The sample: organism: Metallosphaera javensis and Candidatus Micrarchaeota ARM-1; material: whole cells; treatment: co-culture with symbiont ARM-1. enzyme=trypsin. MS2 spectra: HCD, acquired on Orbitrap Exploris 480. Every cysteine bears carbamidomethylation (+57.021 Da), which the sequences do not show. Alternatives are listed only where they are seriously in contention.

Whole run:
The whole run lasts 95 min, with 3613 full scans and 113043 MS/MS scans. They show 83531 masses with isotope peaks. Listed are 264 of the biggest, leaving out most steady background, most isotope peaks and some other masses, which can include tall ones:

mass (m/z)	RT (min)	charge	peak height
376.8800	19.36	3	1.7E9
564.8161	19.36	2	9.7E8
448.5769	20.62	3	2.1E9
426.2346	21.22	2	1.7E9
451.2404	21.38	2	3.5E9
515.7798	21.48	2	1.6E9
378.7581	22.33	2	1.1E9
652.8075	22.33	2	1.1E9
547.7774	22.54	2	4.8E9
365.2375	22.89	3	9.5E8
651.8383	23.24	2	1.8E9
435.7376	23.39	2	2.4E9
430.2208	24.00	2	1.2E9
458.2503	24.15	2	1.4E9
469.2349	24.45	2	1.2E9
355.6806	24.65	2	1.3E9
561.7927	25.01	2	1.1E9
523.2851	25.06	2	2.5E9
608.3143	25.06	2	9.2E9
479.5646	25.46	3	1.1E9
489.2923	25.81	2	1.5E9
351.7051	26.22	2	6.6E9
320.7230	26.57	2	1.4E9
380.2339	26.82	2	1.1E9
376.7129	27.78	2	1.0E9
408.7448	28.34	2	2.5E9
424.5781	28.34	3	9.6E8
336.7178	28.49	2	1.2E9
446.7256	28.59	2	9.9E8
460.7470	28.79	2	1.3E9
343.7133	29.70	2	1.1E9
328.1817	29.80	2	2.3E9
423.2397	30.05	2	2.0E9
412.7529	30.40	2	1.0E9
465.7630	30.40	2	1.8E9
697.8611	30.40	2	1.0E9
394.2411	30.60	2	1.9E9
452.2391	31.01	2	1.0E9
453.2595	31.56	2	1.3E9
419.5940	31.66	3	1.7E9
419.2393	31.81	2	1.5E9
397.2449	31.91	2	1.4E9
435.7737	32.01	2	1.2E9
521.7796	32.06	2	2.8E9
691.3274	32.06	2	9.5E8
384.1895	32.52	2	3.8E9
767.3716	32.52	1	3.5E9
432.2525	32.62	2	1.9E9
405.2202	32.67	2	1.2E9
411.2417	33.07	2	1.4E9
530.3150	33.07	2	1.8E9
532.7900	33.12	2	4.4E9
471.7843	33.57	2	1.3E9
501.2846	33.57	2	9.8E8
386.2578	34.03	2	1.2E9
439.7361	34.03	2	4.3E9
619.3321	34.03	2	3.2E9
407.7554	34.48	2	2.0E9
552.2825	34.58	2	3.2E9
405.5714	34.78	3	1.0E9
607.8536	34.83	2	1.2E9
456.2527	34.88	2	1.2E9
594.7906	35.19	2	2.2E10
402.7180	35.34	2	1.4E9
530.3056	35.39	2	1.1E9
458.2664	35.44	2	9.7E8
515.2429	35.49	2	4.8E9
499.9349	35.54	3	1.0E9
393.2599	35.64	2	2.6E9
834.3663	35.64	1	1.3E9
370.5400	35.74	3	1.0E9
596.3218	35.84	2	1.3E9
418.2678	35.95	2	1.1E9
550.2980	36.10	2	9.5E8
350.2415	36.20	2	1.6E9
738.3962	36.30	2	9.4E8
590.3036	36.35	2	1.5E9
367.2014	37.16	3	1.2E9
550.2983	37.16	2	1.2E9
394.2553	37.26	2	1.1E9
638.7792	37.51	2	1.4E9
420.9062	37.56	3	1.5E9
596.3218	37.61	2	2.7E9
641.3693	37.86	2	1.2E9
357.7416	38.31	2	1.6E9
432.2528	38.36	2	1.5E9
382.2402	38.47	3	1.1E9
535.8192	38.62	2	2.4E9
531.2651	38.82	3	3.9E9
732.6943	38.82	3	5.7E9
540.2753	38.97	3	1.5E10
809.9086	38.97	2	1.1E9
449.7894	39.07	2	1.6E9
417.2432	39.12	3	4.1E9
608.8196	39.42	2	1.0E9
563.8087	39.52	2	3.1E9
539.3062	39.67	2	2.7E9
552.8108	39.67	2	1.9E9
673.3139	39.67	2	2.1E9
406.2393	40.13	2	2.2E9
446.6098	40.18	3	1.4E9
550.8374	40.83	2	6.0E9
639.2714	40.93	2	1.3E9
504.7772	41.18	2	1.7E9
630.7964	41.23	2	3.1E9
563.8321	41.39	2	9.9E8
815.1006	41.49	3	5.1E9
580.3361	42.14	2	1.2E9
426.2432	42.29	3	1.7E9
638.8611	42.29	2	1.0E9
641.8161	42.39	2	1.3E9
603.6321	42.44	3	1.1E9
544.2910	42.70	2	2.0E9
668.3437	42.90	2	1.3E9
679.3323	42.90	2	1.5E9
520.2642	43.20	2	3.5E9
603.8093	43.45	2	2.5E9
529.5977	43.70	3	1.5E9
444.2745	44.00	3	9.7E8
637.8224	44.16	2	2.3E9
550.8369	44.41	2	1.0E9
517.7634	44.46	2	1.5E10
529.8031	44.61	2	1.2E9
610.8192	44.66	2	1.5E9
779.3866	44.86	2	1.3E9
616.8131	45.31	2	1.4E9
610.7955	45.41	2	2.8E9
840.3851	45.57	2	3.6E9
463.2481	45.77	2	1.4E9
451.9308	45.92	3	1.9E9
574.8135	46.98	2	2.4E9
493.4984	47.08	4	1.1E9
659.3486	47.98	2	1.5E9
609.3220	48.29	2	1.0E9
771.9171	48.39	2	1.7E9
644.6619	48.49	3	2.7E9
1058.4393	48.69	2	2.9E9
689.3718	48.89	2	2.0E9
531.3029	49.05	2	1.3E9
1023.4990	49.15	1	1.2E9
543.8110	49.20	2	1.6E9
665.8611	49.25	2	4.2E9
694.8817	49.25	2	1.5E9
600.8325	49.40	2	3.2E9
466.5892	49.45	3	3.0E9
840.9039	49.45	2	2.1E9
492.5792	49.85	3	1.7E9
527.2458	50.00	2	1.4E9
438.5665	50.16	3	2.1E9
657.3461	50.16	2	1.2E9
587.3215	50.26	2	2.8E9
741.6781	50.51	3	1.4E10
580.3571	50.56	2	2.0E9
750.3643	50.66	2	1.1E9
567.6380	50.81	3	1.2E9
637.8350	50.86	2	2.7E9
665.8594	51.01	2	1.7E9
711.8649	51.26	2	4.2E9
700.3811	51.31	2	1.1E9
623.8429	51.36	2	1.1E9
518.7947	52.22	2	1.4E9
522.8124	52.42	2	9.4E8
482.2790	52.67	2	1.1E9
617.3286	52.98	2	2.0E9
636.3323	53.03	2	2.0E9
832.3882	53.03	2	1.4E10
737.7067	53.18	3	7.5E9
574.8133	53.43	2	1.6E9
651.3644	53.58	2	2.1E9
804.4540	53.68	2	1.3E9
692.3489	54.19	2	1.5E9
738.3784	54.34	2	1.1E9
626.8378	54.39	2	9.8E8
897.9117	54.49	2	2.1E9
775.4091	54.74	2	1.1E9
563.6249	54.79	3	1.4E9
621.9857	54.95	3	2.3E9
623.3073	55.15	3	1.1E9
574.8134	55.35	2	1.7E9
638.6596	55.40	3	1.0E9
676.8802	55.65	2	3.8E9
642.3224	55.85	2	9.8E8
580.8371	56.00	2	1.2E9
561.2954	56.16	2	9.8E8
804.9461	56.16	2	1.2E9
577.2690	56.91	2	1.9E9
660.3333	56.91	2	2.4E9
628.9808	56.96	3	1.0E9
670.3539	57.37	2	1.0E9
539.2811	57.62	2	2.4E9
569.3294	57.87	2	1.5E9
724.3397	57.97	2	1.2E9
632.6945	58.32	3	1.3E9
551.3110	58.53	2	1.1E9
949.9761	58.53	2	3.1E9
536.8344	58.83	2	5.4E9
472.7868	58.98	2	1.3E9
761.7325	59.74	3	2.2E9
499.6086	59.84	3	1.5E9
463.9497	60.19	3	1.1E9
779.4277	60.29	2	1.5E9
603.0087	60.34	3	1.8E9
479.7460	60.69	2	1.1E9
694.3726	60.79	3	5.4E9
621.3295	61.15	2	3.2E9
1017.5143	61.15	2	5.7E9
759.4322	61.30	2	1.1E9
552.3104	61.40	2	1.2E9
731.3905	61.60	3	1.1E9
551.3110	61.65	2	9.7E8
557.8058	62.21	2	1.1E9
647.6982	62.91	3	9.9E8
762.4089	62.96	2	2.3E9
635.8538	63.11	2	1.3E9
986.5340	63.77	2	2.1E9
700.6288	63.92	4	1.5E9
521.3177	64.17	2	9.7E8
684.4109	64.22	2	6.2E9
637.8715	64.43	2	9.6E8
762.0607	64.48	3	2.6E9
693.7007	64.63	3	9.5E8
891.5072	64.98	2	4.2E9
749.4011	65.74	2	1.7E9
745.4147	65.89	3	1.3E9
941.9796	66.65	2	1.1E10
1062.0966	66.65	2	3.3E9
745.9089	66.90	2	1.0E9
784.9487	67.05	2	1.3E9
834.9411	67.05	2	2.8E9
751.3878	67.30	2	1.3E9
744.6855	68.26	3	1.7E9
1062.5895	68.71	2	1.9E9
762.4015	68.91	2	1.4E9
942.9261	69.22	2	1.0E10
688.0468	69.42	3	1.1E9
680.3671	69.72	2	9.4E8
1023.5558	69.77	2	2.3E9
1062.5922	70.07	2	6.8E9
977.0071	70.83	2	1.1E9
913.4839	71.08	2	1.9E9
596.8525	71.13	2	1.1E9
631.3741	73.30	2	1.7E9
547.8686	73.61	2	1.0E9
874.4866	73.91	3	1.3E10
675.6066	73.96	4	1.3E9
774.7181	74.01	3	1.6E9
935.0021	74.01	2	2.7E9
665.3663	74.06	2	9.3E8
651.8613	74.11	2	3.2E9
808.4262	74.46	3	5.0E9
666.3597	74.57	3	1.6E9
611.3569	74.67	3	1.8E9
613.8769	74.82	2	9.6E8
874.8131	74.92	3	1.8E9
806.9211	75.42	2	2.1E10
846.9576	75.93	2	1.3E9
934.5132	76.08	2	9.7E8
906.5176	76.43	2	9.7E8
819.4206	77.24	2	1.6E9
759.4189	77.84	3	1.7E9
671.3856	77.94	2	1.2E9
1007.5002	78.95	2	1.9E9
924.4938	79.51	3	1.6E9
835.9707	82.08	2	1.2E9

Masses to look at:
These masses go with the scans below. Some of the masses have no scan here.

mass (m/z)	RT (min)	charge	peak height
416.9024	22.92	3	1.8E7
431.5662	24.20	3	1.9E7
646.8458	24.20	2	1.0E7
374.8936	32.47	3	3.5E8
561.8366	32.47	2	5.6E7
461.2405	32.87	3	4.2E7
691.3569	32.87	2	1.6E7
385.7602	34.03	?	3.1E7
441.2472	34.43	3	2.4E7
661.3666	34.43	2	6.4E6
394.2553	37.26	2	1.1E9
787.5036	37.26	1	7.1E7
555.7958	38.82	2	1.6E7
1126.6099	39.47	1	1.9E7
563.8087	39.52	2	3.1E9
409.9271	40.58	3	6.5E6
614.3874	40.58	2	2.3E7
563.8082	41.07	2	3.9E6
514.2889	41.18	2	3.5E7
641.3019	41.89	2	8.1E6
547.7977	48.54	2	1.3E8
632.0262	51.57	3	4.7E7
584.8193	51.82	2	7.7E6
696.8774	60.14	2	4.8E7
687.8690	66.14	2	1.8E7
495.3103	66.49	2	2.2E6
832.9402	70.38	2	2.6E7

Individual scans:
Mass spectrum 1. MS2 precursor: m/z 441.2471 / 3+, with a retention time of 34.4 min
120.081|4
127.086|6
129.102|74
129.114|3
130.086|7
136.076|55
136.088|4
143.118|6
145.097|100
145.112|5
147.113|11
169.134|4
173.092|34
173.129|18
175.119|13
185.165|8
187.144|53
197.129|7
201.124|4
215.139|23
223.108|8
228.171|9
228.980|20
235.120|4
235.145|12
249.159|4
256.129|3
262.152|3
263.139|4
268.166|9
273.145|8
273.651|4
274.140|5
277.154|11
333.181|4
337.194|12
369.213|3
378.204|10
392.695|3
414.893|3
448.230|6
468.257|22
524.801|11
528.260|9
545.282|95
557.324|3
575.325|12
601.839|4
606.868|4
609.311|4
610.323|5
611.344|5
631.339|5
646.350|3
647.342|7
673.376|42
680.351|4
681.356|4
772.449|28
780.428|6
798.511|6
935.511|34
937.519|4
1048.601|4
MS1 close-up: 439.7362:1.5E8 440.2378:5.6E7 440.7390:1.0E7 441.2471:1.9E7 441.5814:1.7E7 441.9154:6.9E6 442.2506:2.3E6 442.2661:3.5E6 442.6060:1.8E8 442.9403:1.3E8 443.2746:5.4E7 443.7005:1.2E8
Assigned peaks:
y1 +R 175.119
y2 +S 262.152
y3 +W 448.230
y4 +P 545.282
y4(2+) 273.145
y5 +K 673.376
y5(2+) 337.194
y6 +V 772.449
y7 +Y 935.511
y7(2+) 468.257
y8 +L 1048.601
y8(2+) 524.801
y9(2+) +T 575.325
b2 +TA 173.092
b3 +T 274.140
y4-NH3 528.260
y10-H2O(2+) 601.839
b3-H2O 256.129
b4-H2O 369.213
b6-H2O 631.339
a2 145.097
internal TL-CO 187.144
internal TL-H2O 197.129
internal TL 215.139
internal VK 228.171
internal YV-CO 235.145
internal LY-CO 249.159
internal YV 263.139
internal LY 277.154
internal TLY 378.204
imm(R) 129.114
imm(Y) 136.076
Peptide: TATLYVKPWSR (confidence 99%)

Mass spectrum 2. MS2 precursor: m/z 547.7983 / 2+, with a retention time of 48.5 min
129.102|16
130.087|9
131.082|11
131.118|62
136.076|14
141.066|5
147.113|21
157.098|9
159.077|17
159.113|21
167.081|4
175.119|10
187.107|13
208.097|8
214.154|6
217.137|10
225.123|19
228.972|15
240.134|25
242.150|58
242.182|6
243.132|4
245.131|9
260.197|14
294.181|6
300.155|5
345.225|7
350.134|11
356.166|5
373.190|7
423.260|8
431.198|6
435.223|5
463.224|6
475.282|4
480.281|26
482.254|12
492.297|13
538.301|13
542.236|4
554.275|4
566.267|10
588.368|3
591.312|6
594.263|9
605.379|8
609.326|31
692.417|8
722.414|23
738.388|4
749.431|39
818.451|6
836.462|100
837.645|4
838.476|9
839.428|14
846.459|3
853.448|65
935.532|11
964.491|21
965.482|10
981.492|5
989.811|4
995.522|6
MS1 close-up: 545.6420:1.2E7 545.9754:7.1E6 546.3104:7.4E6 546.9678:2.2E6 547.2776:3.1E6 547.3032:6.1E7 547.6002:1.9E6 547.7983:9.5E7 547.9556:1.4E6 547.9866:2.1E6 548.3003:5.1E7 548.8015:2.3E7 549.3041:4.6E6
Assigned peaks:
y1 +K 147.113
y2 +L 260.197
y3 +Y 423.260
y4 +G 480.281
y5 +E 609.326
y6 +I 722.414
y7 +M 853.448
b2 +LQ 242.150
b3 +M 373.190
y1-H2O 129.102
y1-NH3 130.087
y5-H2O 591.312
y8-H2O(2+) 482.254
b2-NH3 225.123
b3-NH3 356.166
a2 214.154
internal IEG 300.155
internal EGY 350.134
internal MIEG 431.198
imm(Y) 136.076
Peptide: LQMIEGYLK (confidence 99%)

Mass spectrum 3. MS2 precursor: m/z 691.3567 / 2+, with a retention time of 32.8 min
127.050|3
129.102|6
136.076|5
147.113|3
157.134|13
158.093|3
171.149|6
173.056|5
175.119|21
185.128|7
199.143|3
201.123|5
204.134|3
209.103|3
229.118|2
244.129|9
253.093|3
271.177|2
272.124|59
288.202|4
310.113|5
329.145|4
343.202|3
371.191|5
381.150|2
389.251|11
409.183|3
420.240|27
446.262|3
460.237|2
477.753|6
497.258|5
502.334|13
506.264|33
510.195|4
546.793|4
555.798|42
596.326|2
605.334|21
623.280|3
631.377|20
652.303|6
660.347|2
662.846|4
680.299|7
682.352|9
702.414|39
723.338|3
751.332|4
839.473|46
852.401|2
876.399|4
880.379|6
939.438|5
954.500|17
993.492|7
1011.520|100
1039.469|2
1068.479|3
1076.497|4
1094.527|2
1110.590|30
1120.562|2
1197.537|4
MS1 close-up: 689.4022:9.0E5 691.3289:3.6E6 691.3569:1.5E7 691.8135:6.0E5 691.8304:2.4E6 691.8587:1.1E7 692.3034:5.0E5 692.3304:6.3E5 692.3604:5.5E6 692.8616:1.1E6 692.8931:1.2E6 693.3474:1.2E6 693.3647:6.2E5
Assigned peaks:
y1 +R 175.119
y2 +I 288.202
y3 +T 389.251
y4 +I 502.334
y5 +E 631.377
y6 +A 702.414
y7 +H 839.473
y7(2+) 420.240
y8 +D 954.500
y8(2+) 477.753
y9 +G 1011.520
y9(2+) 506.264
y10 +V 1110.590
y10(2+) 555.798
y11(2+) +V 605.334
y12(2+) +D 662.846
b2 +GD 173.056
b3 +V 272.124
b4 +V 371.191
b7 +GDH 680.299
b8 +A 751.332
b9 +E 880.379
y1-NH3 158.093
y2-NH3 271.177
y9-H2O(2+) 497.258
y10-H2O(2+) 546.793
y11-H2O(2+) 596.326
b11-H2O 1076.497
a3 244.129
a7 652.303
a8 723.338
parent-H2O(2+) 682.352
internal VV-CO 171.149
internal VV 199.143
internal HA 209.103
internal DH 253.093
internal GDH 310.113
internal GDHA 381.150
internal VGDH 409.183
Peptide: GDVVGDHAEITIR (confidence 99%)

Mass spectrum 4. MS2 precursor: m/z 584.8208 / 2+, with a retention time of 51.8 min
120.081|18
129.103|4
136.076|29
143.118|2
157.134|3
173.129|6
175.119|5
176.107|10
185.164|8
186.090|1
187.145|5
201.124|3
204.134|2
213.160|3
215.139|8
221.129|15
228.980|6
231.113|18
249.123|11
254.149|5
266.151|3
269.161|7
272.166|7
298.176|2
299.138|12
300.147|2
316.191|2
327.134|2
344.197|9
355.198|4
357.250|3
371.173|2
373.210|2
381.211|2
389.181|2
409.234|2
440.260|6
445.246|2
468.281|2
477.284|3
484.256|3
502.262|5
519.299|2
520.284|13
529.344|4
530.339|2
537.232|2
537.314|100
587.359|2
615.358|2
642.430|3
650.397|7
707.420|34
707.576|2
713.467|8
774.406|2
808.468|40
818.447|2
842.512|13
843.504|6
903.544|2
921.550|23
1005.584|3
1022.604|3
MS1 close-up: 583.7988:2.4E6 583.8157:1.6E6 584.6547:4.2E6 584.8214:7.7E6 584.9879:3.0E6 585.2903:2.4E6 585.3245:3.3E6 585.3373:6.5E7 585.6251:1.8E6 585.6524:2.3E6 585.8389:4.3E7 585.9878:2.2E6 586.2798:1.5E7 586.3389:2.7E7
Assigned peaks:
y1 +R 175.119
y4 +IQL 529.344
y5 +I 642.430
y6 +A 713.467
y7 +E 842.512
b2 +YY 327.134
a2 299.138
imm(Y) 136.076
Peptide: YYEAIIQLR (confidence 99%)

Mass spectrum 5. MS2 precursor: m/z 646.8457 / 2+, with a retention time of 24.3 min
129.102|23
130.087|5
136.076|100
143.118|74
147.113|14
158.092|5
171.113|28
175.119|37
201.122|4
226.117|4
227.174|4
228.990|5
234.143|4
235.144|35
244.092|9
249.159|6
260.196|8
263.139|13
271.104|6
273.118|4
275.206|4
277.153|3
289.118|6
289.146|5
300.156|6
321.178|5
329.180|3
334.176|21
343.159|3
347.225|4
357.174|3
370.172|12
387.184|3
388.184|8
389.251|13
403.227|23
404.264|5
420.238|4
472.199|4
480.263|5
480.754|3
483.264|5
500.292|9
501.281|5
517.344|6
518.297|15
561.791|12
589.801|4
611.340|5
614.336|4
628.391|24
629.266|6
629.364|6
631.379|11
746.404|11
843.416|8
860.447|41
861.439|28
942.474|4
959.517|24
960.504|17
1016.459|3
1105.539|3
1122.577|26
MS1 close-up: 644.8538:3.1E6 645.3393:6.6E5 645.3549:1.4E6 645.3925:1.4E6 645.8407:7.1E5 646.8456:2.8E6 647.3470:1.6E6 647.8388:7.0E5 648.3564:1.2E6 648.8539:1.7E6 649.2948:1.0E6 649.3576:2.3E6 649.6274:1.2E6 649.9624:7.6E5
Assigned peaks:
y1 +K 147.113
y2 +K 275.206
y3 +N 389.251
y4 +E 518.297
y5 +L 631.379
y6 +D 746.404
y7 +N 860.447
y8 +V 959.517
y8(2+) 480.263
y9 +Y 1122.577
y9(2+) 561.791
b2 +AV 171.113
b3 +Y 334.176
y1-H2O 129.102
y1-NH3 130.087
y7-NH3 843.416
y9-NH3 1105.539
a2 143.118
internal VY-CO 235.144
internal EN 244.092
internal VY 263.139
internal NDL 343.159
internal LEN 357.174
imm(Y) 136.076
Peptide: AVYVNDLENKK (confidence 99%)

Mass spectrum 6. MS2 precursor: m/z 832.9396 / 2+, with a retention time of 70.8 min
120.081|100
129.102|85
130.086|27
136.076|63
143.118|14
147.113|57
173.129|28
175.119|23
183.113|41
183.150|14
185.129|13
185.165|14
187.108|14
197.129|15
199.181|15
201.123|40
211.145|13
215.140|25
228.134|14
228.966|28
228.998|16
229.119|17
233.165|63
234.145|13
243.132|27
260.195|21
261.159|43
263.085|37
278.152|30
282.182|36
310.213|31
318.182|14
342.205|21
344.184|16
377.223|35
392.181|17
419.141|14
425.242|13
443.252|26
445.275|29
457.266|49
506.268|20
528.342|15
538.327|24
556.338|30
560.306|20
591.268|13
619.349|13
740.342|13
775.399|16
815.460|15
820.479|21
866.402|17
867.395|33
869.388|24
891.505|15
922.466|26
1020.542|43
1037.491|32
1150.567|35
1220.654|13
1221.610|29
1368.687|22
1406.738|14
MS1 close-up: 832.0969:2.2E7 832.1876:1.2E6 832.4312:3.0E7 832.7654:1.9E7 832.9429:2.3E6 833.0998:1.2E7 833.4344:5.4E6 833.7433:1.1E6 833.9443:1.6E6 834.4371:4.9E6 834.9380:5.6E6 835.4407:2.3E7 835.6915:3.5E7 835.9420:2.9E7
Assigned peaks: no assignments
Peptide: no peptide assigned

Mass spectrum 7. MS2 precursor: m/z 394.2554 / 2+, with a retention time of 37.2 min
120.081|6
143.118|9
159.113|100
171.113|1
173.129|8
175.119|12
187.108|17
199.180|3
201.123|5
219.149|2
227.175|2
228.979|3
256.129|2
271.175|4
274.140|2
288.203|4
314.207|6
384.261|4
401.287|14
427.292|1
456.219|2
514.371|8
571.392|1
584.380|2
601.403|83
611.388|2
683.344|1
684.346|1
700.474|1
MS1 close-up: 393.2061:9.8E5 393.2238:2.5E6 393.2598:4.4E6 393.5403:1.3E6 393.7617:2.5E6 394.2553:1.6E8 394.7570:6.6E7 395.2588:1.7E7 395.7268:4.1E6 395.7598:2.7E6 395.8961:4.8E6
Assigned peaks:
y1 +R 175.119
y2 +I 288.203
y3 +L 401.287
y4 +I 514.371
y5 +S 601.403
y6 +V 700.474
b2 +SV 187.108
b3 +S 274.140
y2-NH3 271.175
y3-NH3 384.261
y5-NH3 584.380
b3-H2O 256.129
a2 159.113
internal SI-CO 173.129
internal IL-CO 199.180
internal SI 201.123
internal IL 227.175
internal SIL 314.207
internal SILI 427.292
Peptide: SVSILIR (confidence 99%)

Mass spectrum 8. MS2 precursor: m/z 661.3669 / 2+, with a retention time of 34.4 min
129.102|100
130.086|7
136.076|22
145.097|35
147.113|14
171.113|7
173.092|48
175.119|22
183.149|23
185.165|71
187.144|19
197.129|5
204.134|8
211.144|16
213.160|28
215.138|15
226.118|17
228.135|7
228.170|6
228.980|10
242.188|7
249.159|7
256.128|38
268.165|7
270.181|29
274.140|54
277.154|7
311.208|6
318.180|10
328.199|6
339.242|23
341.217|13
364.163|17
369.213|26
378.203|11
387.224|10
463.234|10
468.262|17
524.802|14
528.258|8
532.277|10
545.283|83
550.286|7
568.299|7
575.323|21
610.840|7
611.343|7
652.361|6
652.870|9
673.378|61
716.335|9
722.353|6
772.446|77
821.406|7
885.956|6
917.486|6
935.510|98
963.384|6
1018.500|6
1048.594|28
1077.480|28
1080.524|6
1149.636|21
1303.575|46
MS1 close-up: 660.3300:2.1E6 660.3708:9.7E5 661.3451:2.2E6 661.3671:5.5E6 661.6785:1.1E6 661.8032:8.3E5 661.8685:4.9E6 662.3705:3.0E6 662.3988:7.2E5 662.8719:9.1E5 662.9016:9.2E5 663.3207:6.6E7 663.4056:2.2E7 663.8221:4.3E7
The same neutral mass as scan 1, in a different charge state and at about the same time. Shared peaks include scan 1's y4, y5, y6, y7, y7(2+), y8, y8(2+) and y9(2+).
Assigned peaks:
y1 +R 175.119
y4 +PWS 545.283
y5 +K 673.378
y6 +V 772.446
y7 +Y 935.510
y7(2+) 468.262
y8 +L 1048.594
y8(2+) 524.802
y9 +T 1149.636
y9(2+) 575.323
y10(2+) +A 610.840
b2 +TA 173.092
b3 +T 274.140
b4 +L 387.224
b5 +Y 550.286
y4-NH3 528.258
b3-H2O 256.128
b4-H2O 369.213
b5-H2O 532.277
a2 145.097
parent-H2O(2+) 652.361
internal TL-CO 187.144
internal TL-H2O 197.129
internal TL 215.138
internal VK 228.170
internal LY-CO 249.159
internal LY 277.154
internal TLY 378.203
imm(Y) 136.076
y10(2+) isotope 611.343
Peptide: TATLYVKPWSR (confidence 99%)

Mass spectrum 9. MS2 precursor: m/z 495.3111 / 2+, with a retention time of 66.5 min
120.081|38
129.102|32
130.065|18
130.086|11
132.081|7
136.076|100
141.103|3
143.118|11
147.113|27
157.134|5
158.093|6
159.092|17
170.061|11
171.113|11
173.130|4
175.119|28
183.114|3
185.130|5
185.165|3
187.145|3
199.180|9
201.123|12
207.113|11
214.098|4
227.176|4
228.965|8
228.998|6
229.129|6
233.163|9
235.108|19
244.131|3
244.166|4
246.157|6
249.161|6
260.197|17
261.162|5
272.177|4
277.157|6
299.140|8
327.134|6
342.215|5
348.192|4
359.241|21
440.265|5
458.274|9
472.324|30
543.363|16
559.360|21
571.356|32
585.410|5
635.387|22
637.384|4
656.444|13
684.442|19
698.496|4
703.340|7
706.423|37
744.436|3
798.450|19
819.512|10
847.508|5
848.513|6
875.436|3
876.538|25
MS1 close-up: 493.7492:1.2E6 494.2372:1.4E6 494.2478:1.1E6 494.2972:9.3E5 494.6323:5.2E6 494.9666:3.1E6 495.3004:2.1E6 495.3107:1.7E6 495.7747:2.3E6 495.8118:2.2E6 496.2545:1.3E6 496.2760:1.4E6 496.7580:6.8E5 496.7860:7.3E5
Assigned peaks:
y1 +R 175.119
y3 +AL 359.241
y4 +L 472.324
y5 +S 559.360
y6 +F 706.423
y7 +I 819.512
y8 +G 876.538
b2 +IG 171.113
y1-NH3 158.093
y3-NH3 342.215
a2 143.118
internal IFS 348.192
imm(F) 120.081
Peptide: IGIFSLALR (confidence 98%)

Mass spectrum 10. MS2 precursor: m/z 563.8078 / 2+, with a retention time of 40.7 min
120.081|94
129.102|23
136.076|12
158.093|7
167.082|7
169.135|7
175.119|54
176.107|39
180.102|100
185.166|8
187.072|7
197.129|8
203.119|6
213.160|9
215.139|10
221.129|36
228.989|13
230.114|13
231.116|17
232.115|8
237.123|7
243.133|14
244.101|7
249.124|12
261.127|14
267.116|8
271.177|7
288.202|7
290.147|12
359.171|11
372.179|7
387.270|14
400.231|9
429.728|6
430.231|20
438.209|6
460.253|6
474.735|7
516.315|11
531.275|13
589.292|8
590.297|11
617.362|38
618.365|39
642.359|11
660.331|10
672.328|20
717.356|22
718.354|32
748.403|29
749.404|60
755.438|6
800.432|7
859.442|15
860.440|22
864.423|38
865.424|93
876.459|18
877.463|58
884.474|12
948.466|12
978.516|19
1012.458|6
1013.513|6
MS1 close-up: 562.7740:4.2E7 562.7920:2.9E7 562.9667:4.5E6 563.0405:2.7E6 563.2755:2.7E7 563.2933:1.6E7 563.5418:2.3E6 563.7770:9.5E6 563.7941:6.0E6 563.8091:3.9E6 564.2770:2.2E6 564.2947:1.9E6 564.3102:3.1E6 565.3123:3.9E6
Assigned peaks:
y1 +R 175.119
y2 +I 288.202
y5 +EPQ 642.359
y6 +I 755.438
y7 +E 884.474
y8 +E 1013.513
b2 +IE 243.133
b3 +E 372.179
y1-NH3 158.093
y2-NH3 271.177
a2 215.139
Peptide: IEEIEPQIR (confidence 85%)

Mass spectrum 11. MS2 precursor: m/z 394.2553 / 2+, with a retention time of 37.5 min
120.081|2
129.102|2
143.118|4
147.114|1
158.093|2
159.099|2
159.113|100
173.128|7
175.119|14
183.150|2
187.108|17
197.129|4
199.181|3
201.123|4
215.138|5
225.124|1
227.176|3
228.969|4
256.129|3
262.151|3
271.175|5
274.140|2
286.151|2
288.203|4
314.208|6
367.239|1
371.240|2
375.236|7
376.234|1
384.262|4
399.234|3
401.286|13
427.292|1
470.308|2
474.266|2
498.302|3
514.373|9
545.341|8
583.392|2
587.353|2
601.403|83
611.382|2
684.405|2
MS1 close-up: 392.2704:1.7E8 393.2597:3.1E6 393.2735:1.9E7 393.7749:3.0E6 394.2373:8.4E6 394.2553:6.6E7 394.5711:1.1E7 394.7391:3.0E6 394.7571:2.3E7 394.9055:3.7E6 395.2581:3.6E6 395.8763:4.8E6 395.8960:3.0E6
Same precursor as scan 7 and at about the same time. Shared peaks include scan 7's b2, b3, y1, y2, y3, y4 and y5.
Assigned peaks:
y1 +R 175.119
y2 +I 288.203
y3 +L 401.286
y4 +I 514.373
y5 +S 601.403
b2 +SV 187.108
b3 +S 274.140
y1-NH3 158.093
y2-NH3 271.175
y3-NH3 384.262
y5-H2O 583.392
b3-H2O 256.129
a2 159.113
internal SI-CO 173.128
internal IL-CO 199.181
internal SI 201.123
internal IL 227.176
internal SIL 314.208
internal SILI 427.292
Peptide: SVSILIR (confidence 95%)

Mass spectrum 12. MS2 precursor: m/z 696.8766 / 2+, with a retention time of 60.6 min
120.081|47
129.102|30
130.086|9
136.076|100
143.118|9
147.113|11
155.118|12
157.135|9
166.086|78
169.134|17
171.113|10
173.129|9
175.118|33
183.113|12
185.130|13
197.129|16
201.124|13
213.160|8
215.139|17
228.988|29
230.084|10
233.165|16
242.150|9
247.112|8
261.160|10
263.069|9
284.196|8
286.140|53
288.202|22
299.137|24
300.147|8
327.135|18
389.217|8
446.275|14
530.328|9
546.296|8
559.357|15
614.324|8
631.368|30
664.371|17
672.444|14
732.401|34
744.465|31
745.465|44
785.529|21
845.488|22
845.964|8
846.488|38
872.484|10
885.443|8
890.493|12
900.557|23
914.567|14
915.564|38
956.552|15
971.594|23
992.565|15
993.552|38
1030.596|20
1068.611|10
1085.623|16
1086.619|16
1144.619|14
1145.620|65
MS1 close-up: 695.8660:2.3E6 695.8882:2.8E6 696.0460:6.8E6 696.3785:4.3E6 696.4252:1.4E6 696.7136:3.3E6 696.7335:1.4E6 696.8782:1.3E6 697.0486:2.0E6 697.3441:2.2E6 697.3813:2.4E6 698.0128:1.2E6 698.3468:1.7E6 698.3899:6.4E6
Assigned peaks:
y1 +R 175.118
y2 +I 288.202
y4 +LE 530.328
y5 +T 631.368
y6 +L 744.465
y8 +GI 914.567
y10 +DD 1144.619
b2 +VM[Oxidation] 247.112
b2-CH4SO 183.113
y6 isotope 745.465
y8 isotope 915.564
y10 isotope 1145.620
Peptide: VM[Oxidation]DDGILTLEIR isolated at M+2 (confidence 75%)

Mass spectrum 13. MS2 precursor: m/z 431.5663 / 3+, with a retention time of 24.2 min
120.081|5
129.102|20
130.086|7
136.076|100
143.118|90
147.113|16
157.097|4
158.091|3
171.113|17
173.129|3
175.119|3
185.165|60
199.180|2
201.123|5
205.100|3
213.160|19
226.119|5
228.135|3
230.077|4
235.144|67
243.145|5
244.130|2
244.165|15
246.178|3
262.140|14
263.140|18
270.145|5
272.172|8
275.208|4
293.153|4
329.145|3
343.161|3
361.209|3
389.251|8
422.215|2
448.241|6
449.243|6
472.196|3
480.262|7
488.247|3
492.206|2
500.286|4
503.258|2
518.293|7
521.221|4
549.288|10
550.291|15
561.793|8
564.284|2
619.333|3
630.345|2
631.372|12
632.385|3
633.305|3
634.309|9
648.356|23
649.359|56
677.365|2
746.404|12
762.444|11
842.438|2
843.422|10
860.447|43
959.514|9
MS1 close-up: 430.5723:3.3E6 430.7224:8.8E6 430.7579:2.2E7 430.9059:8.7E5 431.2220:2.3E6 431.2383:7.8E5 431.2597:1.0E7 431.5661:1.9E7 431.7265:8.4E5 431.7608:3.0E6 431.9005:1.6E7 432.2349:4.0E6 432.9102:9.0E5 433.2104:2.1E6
Same neutral mass as scan 5, at another charge and at about the same time. Shared peaks include that scan's y3, y4, y5, y6, y7, y8, y8(2+) and y9(2+).
Assigned peaks:
y1 +K 147.113
y2 +K 275.208
y3 +N 389.251
y4 +E 518.293
y5 +L 631.372
y6 +D 746.404
y7 +N 860.447
y8 +V 959.514
y8(2+) 480.262
y9(2+) +Y 561.793
b2 +AV 171.113
y1-H2O 129.102
y1-NH3 130.086
y4-H2O 500.286
y7-H2O 842.438
y7-NH3 843.422
y7-NH3(2+) 422.215
a2 143.118
internal ND 230.077
internal VY-CO 235.144
internal NK 243.145
internal VY 263.140
internal VND 329.145
internal NDL 343.161
internal YVND 492.206
imm(Y) 136.076
Peptide: AVYVNDLENKK (confidence 99%)
Likely also present: VIVTSVDK (2+, m/z 430.76): b2 213.160, y2 262.140, y3 361.209, y4 448.241, y5 549.288, y6 648.356

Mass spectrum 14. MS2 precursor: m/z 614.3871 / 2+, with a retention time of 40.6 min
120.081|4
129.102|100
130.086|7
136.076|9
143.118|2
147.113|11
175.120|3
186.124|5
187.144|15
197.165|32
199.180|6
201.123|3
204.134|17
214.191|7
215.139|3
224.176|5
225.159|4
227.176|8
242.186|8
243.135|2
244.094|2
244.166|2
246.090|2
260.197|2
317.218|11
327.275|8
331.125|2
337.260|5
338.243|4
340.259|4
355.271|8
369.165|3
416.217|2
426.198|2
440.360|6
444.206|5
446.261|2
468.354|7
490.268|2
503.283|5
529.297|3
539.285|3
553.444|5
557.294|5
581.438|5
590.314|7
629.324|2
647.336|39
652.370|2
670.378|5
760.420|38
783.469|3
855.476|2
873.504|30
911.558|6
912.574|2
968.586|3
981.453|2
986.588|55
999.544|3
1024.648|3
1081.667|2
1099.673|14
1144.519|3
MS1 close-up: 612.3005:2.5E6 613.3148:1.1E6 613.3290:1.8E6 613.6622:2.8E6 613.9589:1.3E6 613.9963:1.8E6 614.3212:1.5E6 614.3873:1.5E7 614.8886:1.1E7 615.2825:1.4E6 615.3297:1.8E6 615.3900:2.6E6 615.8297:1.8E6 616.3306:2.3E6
Assigned peaks:
y1 +K 147.113
y2 +G 204.134
y3 +L 317.218
y4 +E 446.261
y5 +G 503.283
y6 +S 590.314
y7 +G 647.336
y8 +L 760.420
y9 +L 873.504
y10 +L 986.588
y11 +I 1099.673
b2 +KI 242.186
b3 +L 355.271
b4 +L 468.354
b5 +L 581.438
b9 911.558
b10 +L 1024.648
b11 +G 1081.667
y1-H2O 129.102
y1-NH3 130.086
y2-H2O 186.124
y7-H2O 629.324
y10-H2O 968.586
b2-H2O 224.176
b2-NH3 225.159
b3-H2O 337.260
b3-NH3 338.243
a2 214.191
a3 327.275
a4 440.360
a5 553.444
internal IL-CO 199.180
internal EL-CO 215.139
internal IL 227.176
internal EL 243.135
internal GSGE 331.125
internal ILL 340.259
Peptide: KILLLGSGELGK (confidence 99%)

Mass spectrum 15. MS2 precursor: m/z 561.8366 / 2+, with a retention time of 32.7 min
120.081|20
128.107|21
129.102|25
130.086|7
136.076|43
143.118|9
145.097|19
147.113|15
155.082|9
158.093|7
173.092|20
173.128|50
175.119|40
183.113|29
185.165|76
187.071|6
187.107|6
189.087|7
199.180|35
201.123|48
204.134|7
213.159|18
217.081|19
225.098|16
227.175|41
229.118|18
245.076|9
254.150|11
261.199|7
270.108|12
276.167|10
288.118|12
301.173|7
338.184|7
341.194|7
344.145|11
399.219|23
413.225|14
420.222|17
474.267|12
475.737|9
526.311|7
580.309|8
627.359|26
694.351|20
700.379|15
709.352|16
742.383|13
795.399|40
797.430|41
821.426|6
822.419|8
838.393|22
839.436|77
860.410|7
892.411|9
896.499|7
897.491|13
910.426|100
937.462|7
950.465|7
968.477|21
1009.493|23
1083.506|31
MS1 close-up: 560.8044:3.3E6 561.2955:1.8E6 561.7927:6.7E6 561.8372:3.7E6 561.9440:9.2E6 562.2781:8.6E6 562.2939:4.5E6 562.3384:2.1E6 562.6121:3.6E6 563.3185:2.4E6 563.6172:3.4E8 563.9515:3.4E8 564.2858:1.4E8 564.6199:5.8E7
Assigned peaks:
y1 +K 147.113
y2 +G 204.134
y3 +H 341.194
y6 +PYV 700.379
y7 +P 797.430
y7(2+) 399.219
y8 +V 896.499
b2 +IL 227.175
y1-H2O 129.102
y1-NH3 130.086
y2-NH3 187.107
a2 199.180
imm(Y) 136.076
Peptide: ILVPPYVHGK (confidence 99%)
Likely also present: ADVEEIEYR (2+, m/z 562.27): y1 175.119, b2 187.071, y2 338.184, y4 580.309, y5 709.352, y6 838.393, y7 937.462

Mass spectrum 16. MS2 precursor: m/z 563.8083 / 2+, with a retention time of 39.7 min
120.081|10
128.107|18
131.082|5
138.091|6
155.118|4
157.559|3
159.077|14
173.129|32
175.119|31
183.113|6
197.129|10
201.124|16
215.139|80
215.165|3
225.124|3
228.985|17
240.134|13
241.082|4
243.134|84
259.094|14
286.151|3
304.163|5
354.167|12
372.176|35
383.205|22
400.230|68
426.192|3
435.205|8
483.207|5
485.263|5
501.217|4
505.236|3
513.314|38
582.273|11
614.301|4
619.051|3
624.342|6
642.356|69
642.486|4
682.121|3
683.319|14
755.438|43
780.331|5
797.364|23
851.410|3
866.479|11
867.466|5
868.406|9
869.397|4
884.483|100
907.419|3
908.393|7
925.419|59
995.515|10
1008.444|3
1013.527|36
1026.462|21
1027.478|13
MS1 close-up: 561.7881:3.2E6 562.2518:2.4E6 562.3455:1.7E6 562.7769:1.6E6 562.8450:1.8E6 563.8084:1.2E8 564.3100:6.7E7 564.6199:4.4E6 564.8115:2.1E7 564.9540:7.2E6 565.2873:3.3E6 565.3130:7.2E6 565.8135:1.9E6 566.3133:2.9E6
The same precursor as scan 10. The peaks in common include scan 10's b2, b3, y1, y5, y6, y7 and y8.
Assigned peaks:
y1 +R 175.119
y4 +PQI 513.314
y5 +E 642.356
y6 +I 755.438
y7 +E 884.483
y8 +E 1013.527
b2 +IE 243.134
b3 +E 372.176
b4 +I 485.263
b5 +E 614.301
y5-H2O 624.342
y7-H2O 866.479
y8-H2O 995.515
b2-H2O 225.124
b3-H2O 354.167
a2 215.139
internal EE-H2O 241.082
internal EE 259.094
internal EEIE 501.217
Peptide: IEEIEPQIR (confidence 99%)

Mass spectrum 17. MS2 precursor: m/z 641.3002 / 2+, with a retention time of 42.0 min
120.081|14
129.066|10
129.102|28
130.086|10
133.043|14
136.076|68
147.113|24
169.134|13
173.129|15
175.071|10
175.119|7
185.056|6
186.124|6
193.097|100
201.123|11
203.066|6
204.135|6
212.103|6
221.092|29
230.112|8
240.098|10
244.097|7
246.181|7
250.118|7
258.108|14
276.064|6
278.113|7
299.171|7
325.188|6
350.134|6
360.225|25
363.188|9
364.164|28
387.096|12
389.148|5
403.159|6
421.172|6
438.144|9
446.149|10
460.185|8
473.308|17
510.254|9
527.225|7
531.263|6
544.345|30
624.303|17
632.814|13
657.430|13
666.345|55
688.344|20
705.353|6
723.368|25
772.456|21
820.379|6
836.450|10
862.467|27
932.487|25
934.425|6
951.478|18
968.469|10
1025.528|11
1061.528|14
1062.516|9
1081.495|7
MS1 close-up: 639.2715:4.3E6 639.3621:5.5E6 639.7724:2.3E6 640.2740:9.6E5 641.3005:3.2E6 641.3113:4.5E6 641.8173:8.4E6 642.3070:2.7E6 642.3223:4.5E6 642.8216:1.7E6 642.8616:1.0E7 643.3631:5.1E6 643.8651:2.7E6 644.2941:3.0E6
Assigned peaks:
y1 +K 147.113
y3 +SE 363.188
y4 +F 510.254
y5 +N 624.303
y6 +V 723.368
y7 +I 836.450
y8 +D 951.478
b2 +DS 203.066
b4 +QD 446.149
y1-H2O 129.102
y1-NH3 130.086
y6-H2O 705.353
y9-H2O 1061.528
y9-NH3 1062.516
y9-H2O(2+) 531.263
b2-H2O 185.056
a2 175.071
imm(F) 120.081
Peptide: DSQDIVNFSEK (confidence 99%)

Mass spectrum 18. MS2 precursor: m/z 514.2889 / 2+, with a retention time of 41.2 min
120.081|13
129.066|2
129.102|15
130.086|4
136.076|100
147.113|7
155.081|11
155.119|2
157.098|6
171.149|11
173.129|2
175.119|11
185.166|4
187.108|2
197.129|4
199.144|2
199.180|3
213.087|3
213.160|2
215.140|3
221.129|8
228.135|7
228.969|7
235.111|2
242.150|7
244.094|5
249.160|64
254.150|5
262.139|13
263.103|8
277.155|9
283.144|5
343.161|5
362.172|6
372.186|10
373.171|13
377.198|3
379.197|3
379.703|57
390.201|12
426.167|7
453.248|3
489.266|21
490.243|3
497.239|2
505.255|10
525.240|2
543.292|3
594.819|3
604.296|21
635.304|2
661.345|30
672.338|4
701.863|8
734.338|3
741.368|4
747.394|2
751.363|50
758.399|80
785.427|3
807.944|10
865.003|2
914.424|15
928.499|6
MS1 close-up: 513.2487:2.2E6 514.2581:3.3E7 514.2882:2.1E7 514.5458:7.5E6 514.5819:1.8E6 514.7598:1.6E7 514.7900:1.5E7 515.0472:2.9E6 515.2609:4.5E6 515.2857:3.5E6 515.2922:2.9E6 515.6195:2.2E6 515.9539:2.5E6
Assigned peaks:
y1 +R 175.119
y3 +AM 377.198
y4 +Q 505.255
y6 +GV 661.345
y7 +P 758.399
y7(2+) 379.703
y9 +GL 928.499
b2 +VG 157.098
y7-NH3 741.368
a2 129.102
internal PGV 254.150
internal PGVQA 453.248
Peptide: VGLPGVQAMR (confidence 99%)

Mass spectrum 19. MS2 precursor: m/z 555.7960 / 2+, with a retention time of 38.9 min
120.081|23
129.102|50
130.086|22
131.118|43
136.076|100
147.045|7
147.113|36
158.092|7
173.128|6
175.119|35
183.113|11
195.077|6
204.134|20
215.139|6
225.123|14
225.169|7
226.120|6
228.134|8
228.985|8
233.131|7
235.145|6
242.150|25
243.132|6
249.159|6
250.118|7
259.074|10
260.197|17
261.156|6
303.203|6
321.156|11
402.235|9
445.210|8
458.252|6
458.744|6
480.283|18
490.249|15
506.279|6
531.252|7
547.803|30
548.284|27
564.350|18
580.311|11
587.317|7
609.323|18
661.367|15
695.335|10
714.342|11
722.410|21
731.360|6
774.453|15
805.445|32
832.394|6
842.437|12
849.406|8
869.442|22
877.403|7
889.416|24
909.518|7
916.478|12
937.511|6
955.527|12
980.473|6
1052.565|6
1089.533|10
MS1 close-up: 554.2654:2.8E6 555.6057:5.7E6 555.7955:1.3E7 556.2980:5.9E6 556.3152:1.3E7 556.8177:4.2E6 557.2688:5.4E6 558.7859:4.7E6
Against scan 2, the neutral mass is about 16.00 Da heavier. Shared peaks include that scan's b2, y1, y2, y4, y5 and y6. Shifted by that mass: scan 2's y7 to 869.442.
Assigned peaks:
y1 +K 147.113
y2 +L 260.197
y4 +GY 480.283
y5 +E 609.323
y6 +I 722.410
y7 +M[Oxidation] 869.442
b2 +LQ 242.150
y1-H2O 129.102
y1-NH3 130.086
y7-CH4SO 805.445
y8-NH3 980.473
y8-H2O(2+) 490.249
b2-NH3 225.123
imm(Y) 136.076
Peptide: LQM[Oxidation]IEGYLK (confidence 99%)

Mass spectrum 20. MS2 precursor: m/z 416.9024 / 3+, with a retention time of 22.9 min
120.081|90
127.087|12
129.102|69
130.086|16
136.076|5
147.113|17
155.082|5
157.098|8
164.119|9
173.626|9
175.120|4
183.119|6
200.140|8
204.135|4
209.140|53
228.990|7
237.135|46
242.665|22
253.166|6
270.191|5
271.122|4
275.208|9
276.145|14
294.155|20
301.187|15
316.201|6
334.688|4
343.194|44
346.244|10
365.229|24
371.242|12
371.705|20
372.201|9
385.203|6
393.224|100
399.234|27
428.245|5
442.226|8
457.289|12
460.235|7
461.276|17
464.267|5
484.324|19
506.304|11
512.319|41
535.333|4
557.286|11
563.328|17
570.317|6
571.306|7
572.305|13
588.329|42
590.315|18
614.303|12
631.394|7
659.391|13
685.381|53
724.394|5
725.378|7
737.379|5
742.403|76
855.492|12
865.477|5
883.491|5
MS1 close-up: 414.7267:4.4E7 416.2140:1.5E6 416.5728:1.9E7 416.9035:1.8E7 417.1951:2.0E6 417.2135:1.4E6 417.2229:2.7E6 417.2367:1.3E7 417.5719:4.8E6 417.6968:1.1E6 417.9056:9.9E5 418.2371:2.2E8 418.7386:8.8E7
Assigned peaks:
y1 +K 147.113
y2 +K 275.208
y3 +A 346.244
y3(2+) 173.626
y4 +D 461.276
y5 +E 590.315
y6 +F 737.379
b2 +LR 270.191
b3 +E 399.234
b4 +I 512.319
b5 +F 659.391
y1-H2O 129.102
y1-NH3 130.086
y5-H2O 572.305
b2-NH3 253.166
b2-NH3(2+) 127.087
a3 371.242
a4 484.324
a5 631.394
imm(F) 120.081
Peptide: LREIFEDAKK (confidence 99%)

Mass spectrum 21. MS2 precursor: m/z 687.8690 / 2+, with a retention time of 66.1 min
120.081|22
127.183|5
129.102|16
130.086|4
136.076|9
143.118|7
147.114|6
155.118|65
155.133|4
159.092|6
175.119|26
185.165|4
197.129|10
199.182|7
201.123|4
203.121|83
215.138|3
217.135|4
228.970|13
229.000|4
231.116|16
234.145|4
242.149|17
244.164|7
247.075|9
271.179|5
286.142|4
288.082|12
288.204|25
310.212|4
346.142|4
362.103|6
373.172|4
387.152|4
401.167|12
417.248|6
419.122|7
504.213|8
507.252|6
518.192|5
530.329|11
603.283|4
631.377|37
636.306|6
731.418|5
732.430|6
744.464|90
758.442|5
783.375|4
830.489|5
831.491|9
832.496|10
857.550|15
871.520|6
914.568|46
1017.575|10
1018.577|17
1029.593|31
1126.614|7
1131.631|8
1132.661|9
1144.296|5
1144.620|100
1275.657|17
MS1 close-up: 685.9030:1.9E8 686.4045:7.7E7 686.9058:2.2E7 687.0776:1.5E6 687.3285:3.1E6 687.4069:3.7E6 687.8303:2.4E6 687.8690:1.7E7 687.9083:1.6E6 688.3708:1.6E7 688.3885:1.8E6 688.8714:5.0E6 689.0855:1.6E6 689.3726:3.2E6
Assigned peaks:
y1 +R 175.119
y2 +I 288.204
y3 +E 417.248
y4 +L 530.329
y5 +T 631.377
y6 +L 744.464
y7 +I 857.550
y8 +G 914.568
y9 +D 1029.593
y10 +D 1144.620
y11 +M 1275.657
b2 +VM 231.116
b3 +D 346.142
b5 +DG 518.192
y2-NH3 271.179
y10-H2O 1126.614
a2 203.121
internal LT-H2O 197.129
internal LT 215.138
internal MD 247.075
internal DGI 286.142
internal DDG 288.082
internal MDD 362.103
internal DDGI 401.167
internal MDDG 419.122
Peptide: VMDDGILTLEIR (confidence 99%)

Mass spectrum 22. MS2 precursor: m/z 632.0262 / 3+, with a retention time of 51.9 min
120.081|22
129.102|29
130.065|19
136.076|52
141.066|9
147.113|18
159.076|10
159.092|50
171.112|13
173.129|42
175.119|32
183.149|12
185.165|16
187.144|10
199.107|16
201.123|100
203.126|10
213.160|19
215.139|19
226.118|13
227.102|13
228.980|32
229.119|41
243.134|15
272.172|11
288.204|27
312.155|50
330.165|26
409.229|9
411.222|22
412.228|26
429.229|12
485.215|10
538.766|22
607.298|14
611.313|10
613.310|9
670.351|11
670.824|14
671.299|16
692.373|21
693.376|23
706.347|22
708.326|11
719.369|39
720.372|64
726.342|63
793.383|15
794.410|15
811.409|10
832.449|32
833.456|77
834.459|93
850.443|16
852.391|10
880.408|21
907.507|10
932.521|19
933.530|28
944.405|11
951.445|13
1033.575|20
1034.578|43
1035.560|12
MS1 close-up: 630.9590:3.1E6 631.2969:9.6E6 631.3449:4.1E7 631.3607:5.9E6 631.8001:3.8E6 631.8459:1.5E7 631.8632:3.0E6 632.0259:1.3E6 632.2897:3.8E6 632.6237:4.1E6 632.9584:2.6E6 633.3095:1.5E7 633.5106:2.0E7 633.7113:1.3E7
Assigned peaks: no assignments
Peptide: none found

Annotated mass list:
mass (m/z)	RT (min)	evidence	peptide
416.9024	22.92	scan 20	LREIFEDAKK
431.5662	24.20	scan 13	AVYVNDLENKK
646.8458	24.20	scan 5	AVYVNDLENKK
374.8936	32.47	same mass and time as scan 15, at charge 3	ILVPPYVHGK
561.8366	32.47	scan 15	ILVPPYVHGK
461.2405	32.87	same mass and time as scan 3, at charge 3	GDVVGDHAEITIR
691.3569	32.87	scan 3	GDVVGDHAEITIR
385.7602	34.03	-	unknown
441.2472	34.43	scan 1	TATLYVKPWSR
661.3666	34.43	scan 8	TATLYVKPWSR
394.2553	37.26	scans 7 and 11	SVSILIR
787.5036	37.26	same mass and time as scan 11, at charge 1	SVSILIR
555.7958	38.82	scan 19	LQM[Oxidation]IEGYLK
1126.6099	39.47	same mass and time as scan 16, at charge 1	IEEIEPQIR
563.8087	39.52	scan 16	IEEIEPQIR
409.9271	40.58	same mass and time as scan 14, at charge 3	KILLLGSGELGK
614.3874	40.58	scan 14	KILLLGSGELGK
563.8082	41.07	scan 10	IEEIEPQIR
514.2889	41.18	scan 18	VGLPGVQAMR
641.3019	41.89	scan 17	DSQDIVNFSEK
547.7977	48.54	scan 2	LQMIEGYLK
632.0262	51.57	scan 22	unknown
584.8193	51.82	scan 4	YYEAIIQLR
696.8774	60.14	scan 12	VM[Oxidation]DDGILTLEIR isolated at M+2 (uncertain)
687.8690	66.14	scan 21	VMDDGILTLEIR
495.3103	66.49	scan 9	IGIFSLALR
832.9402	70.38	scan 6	unknown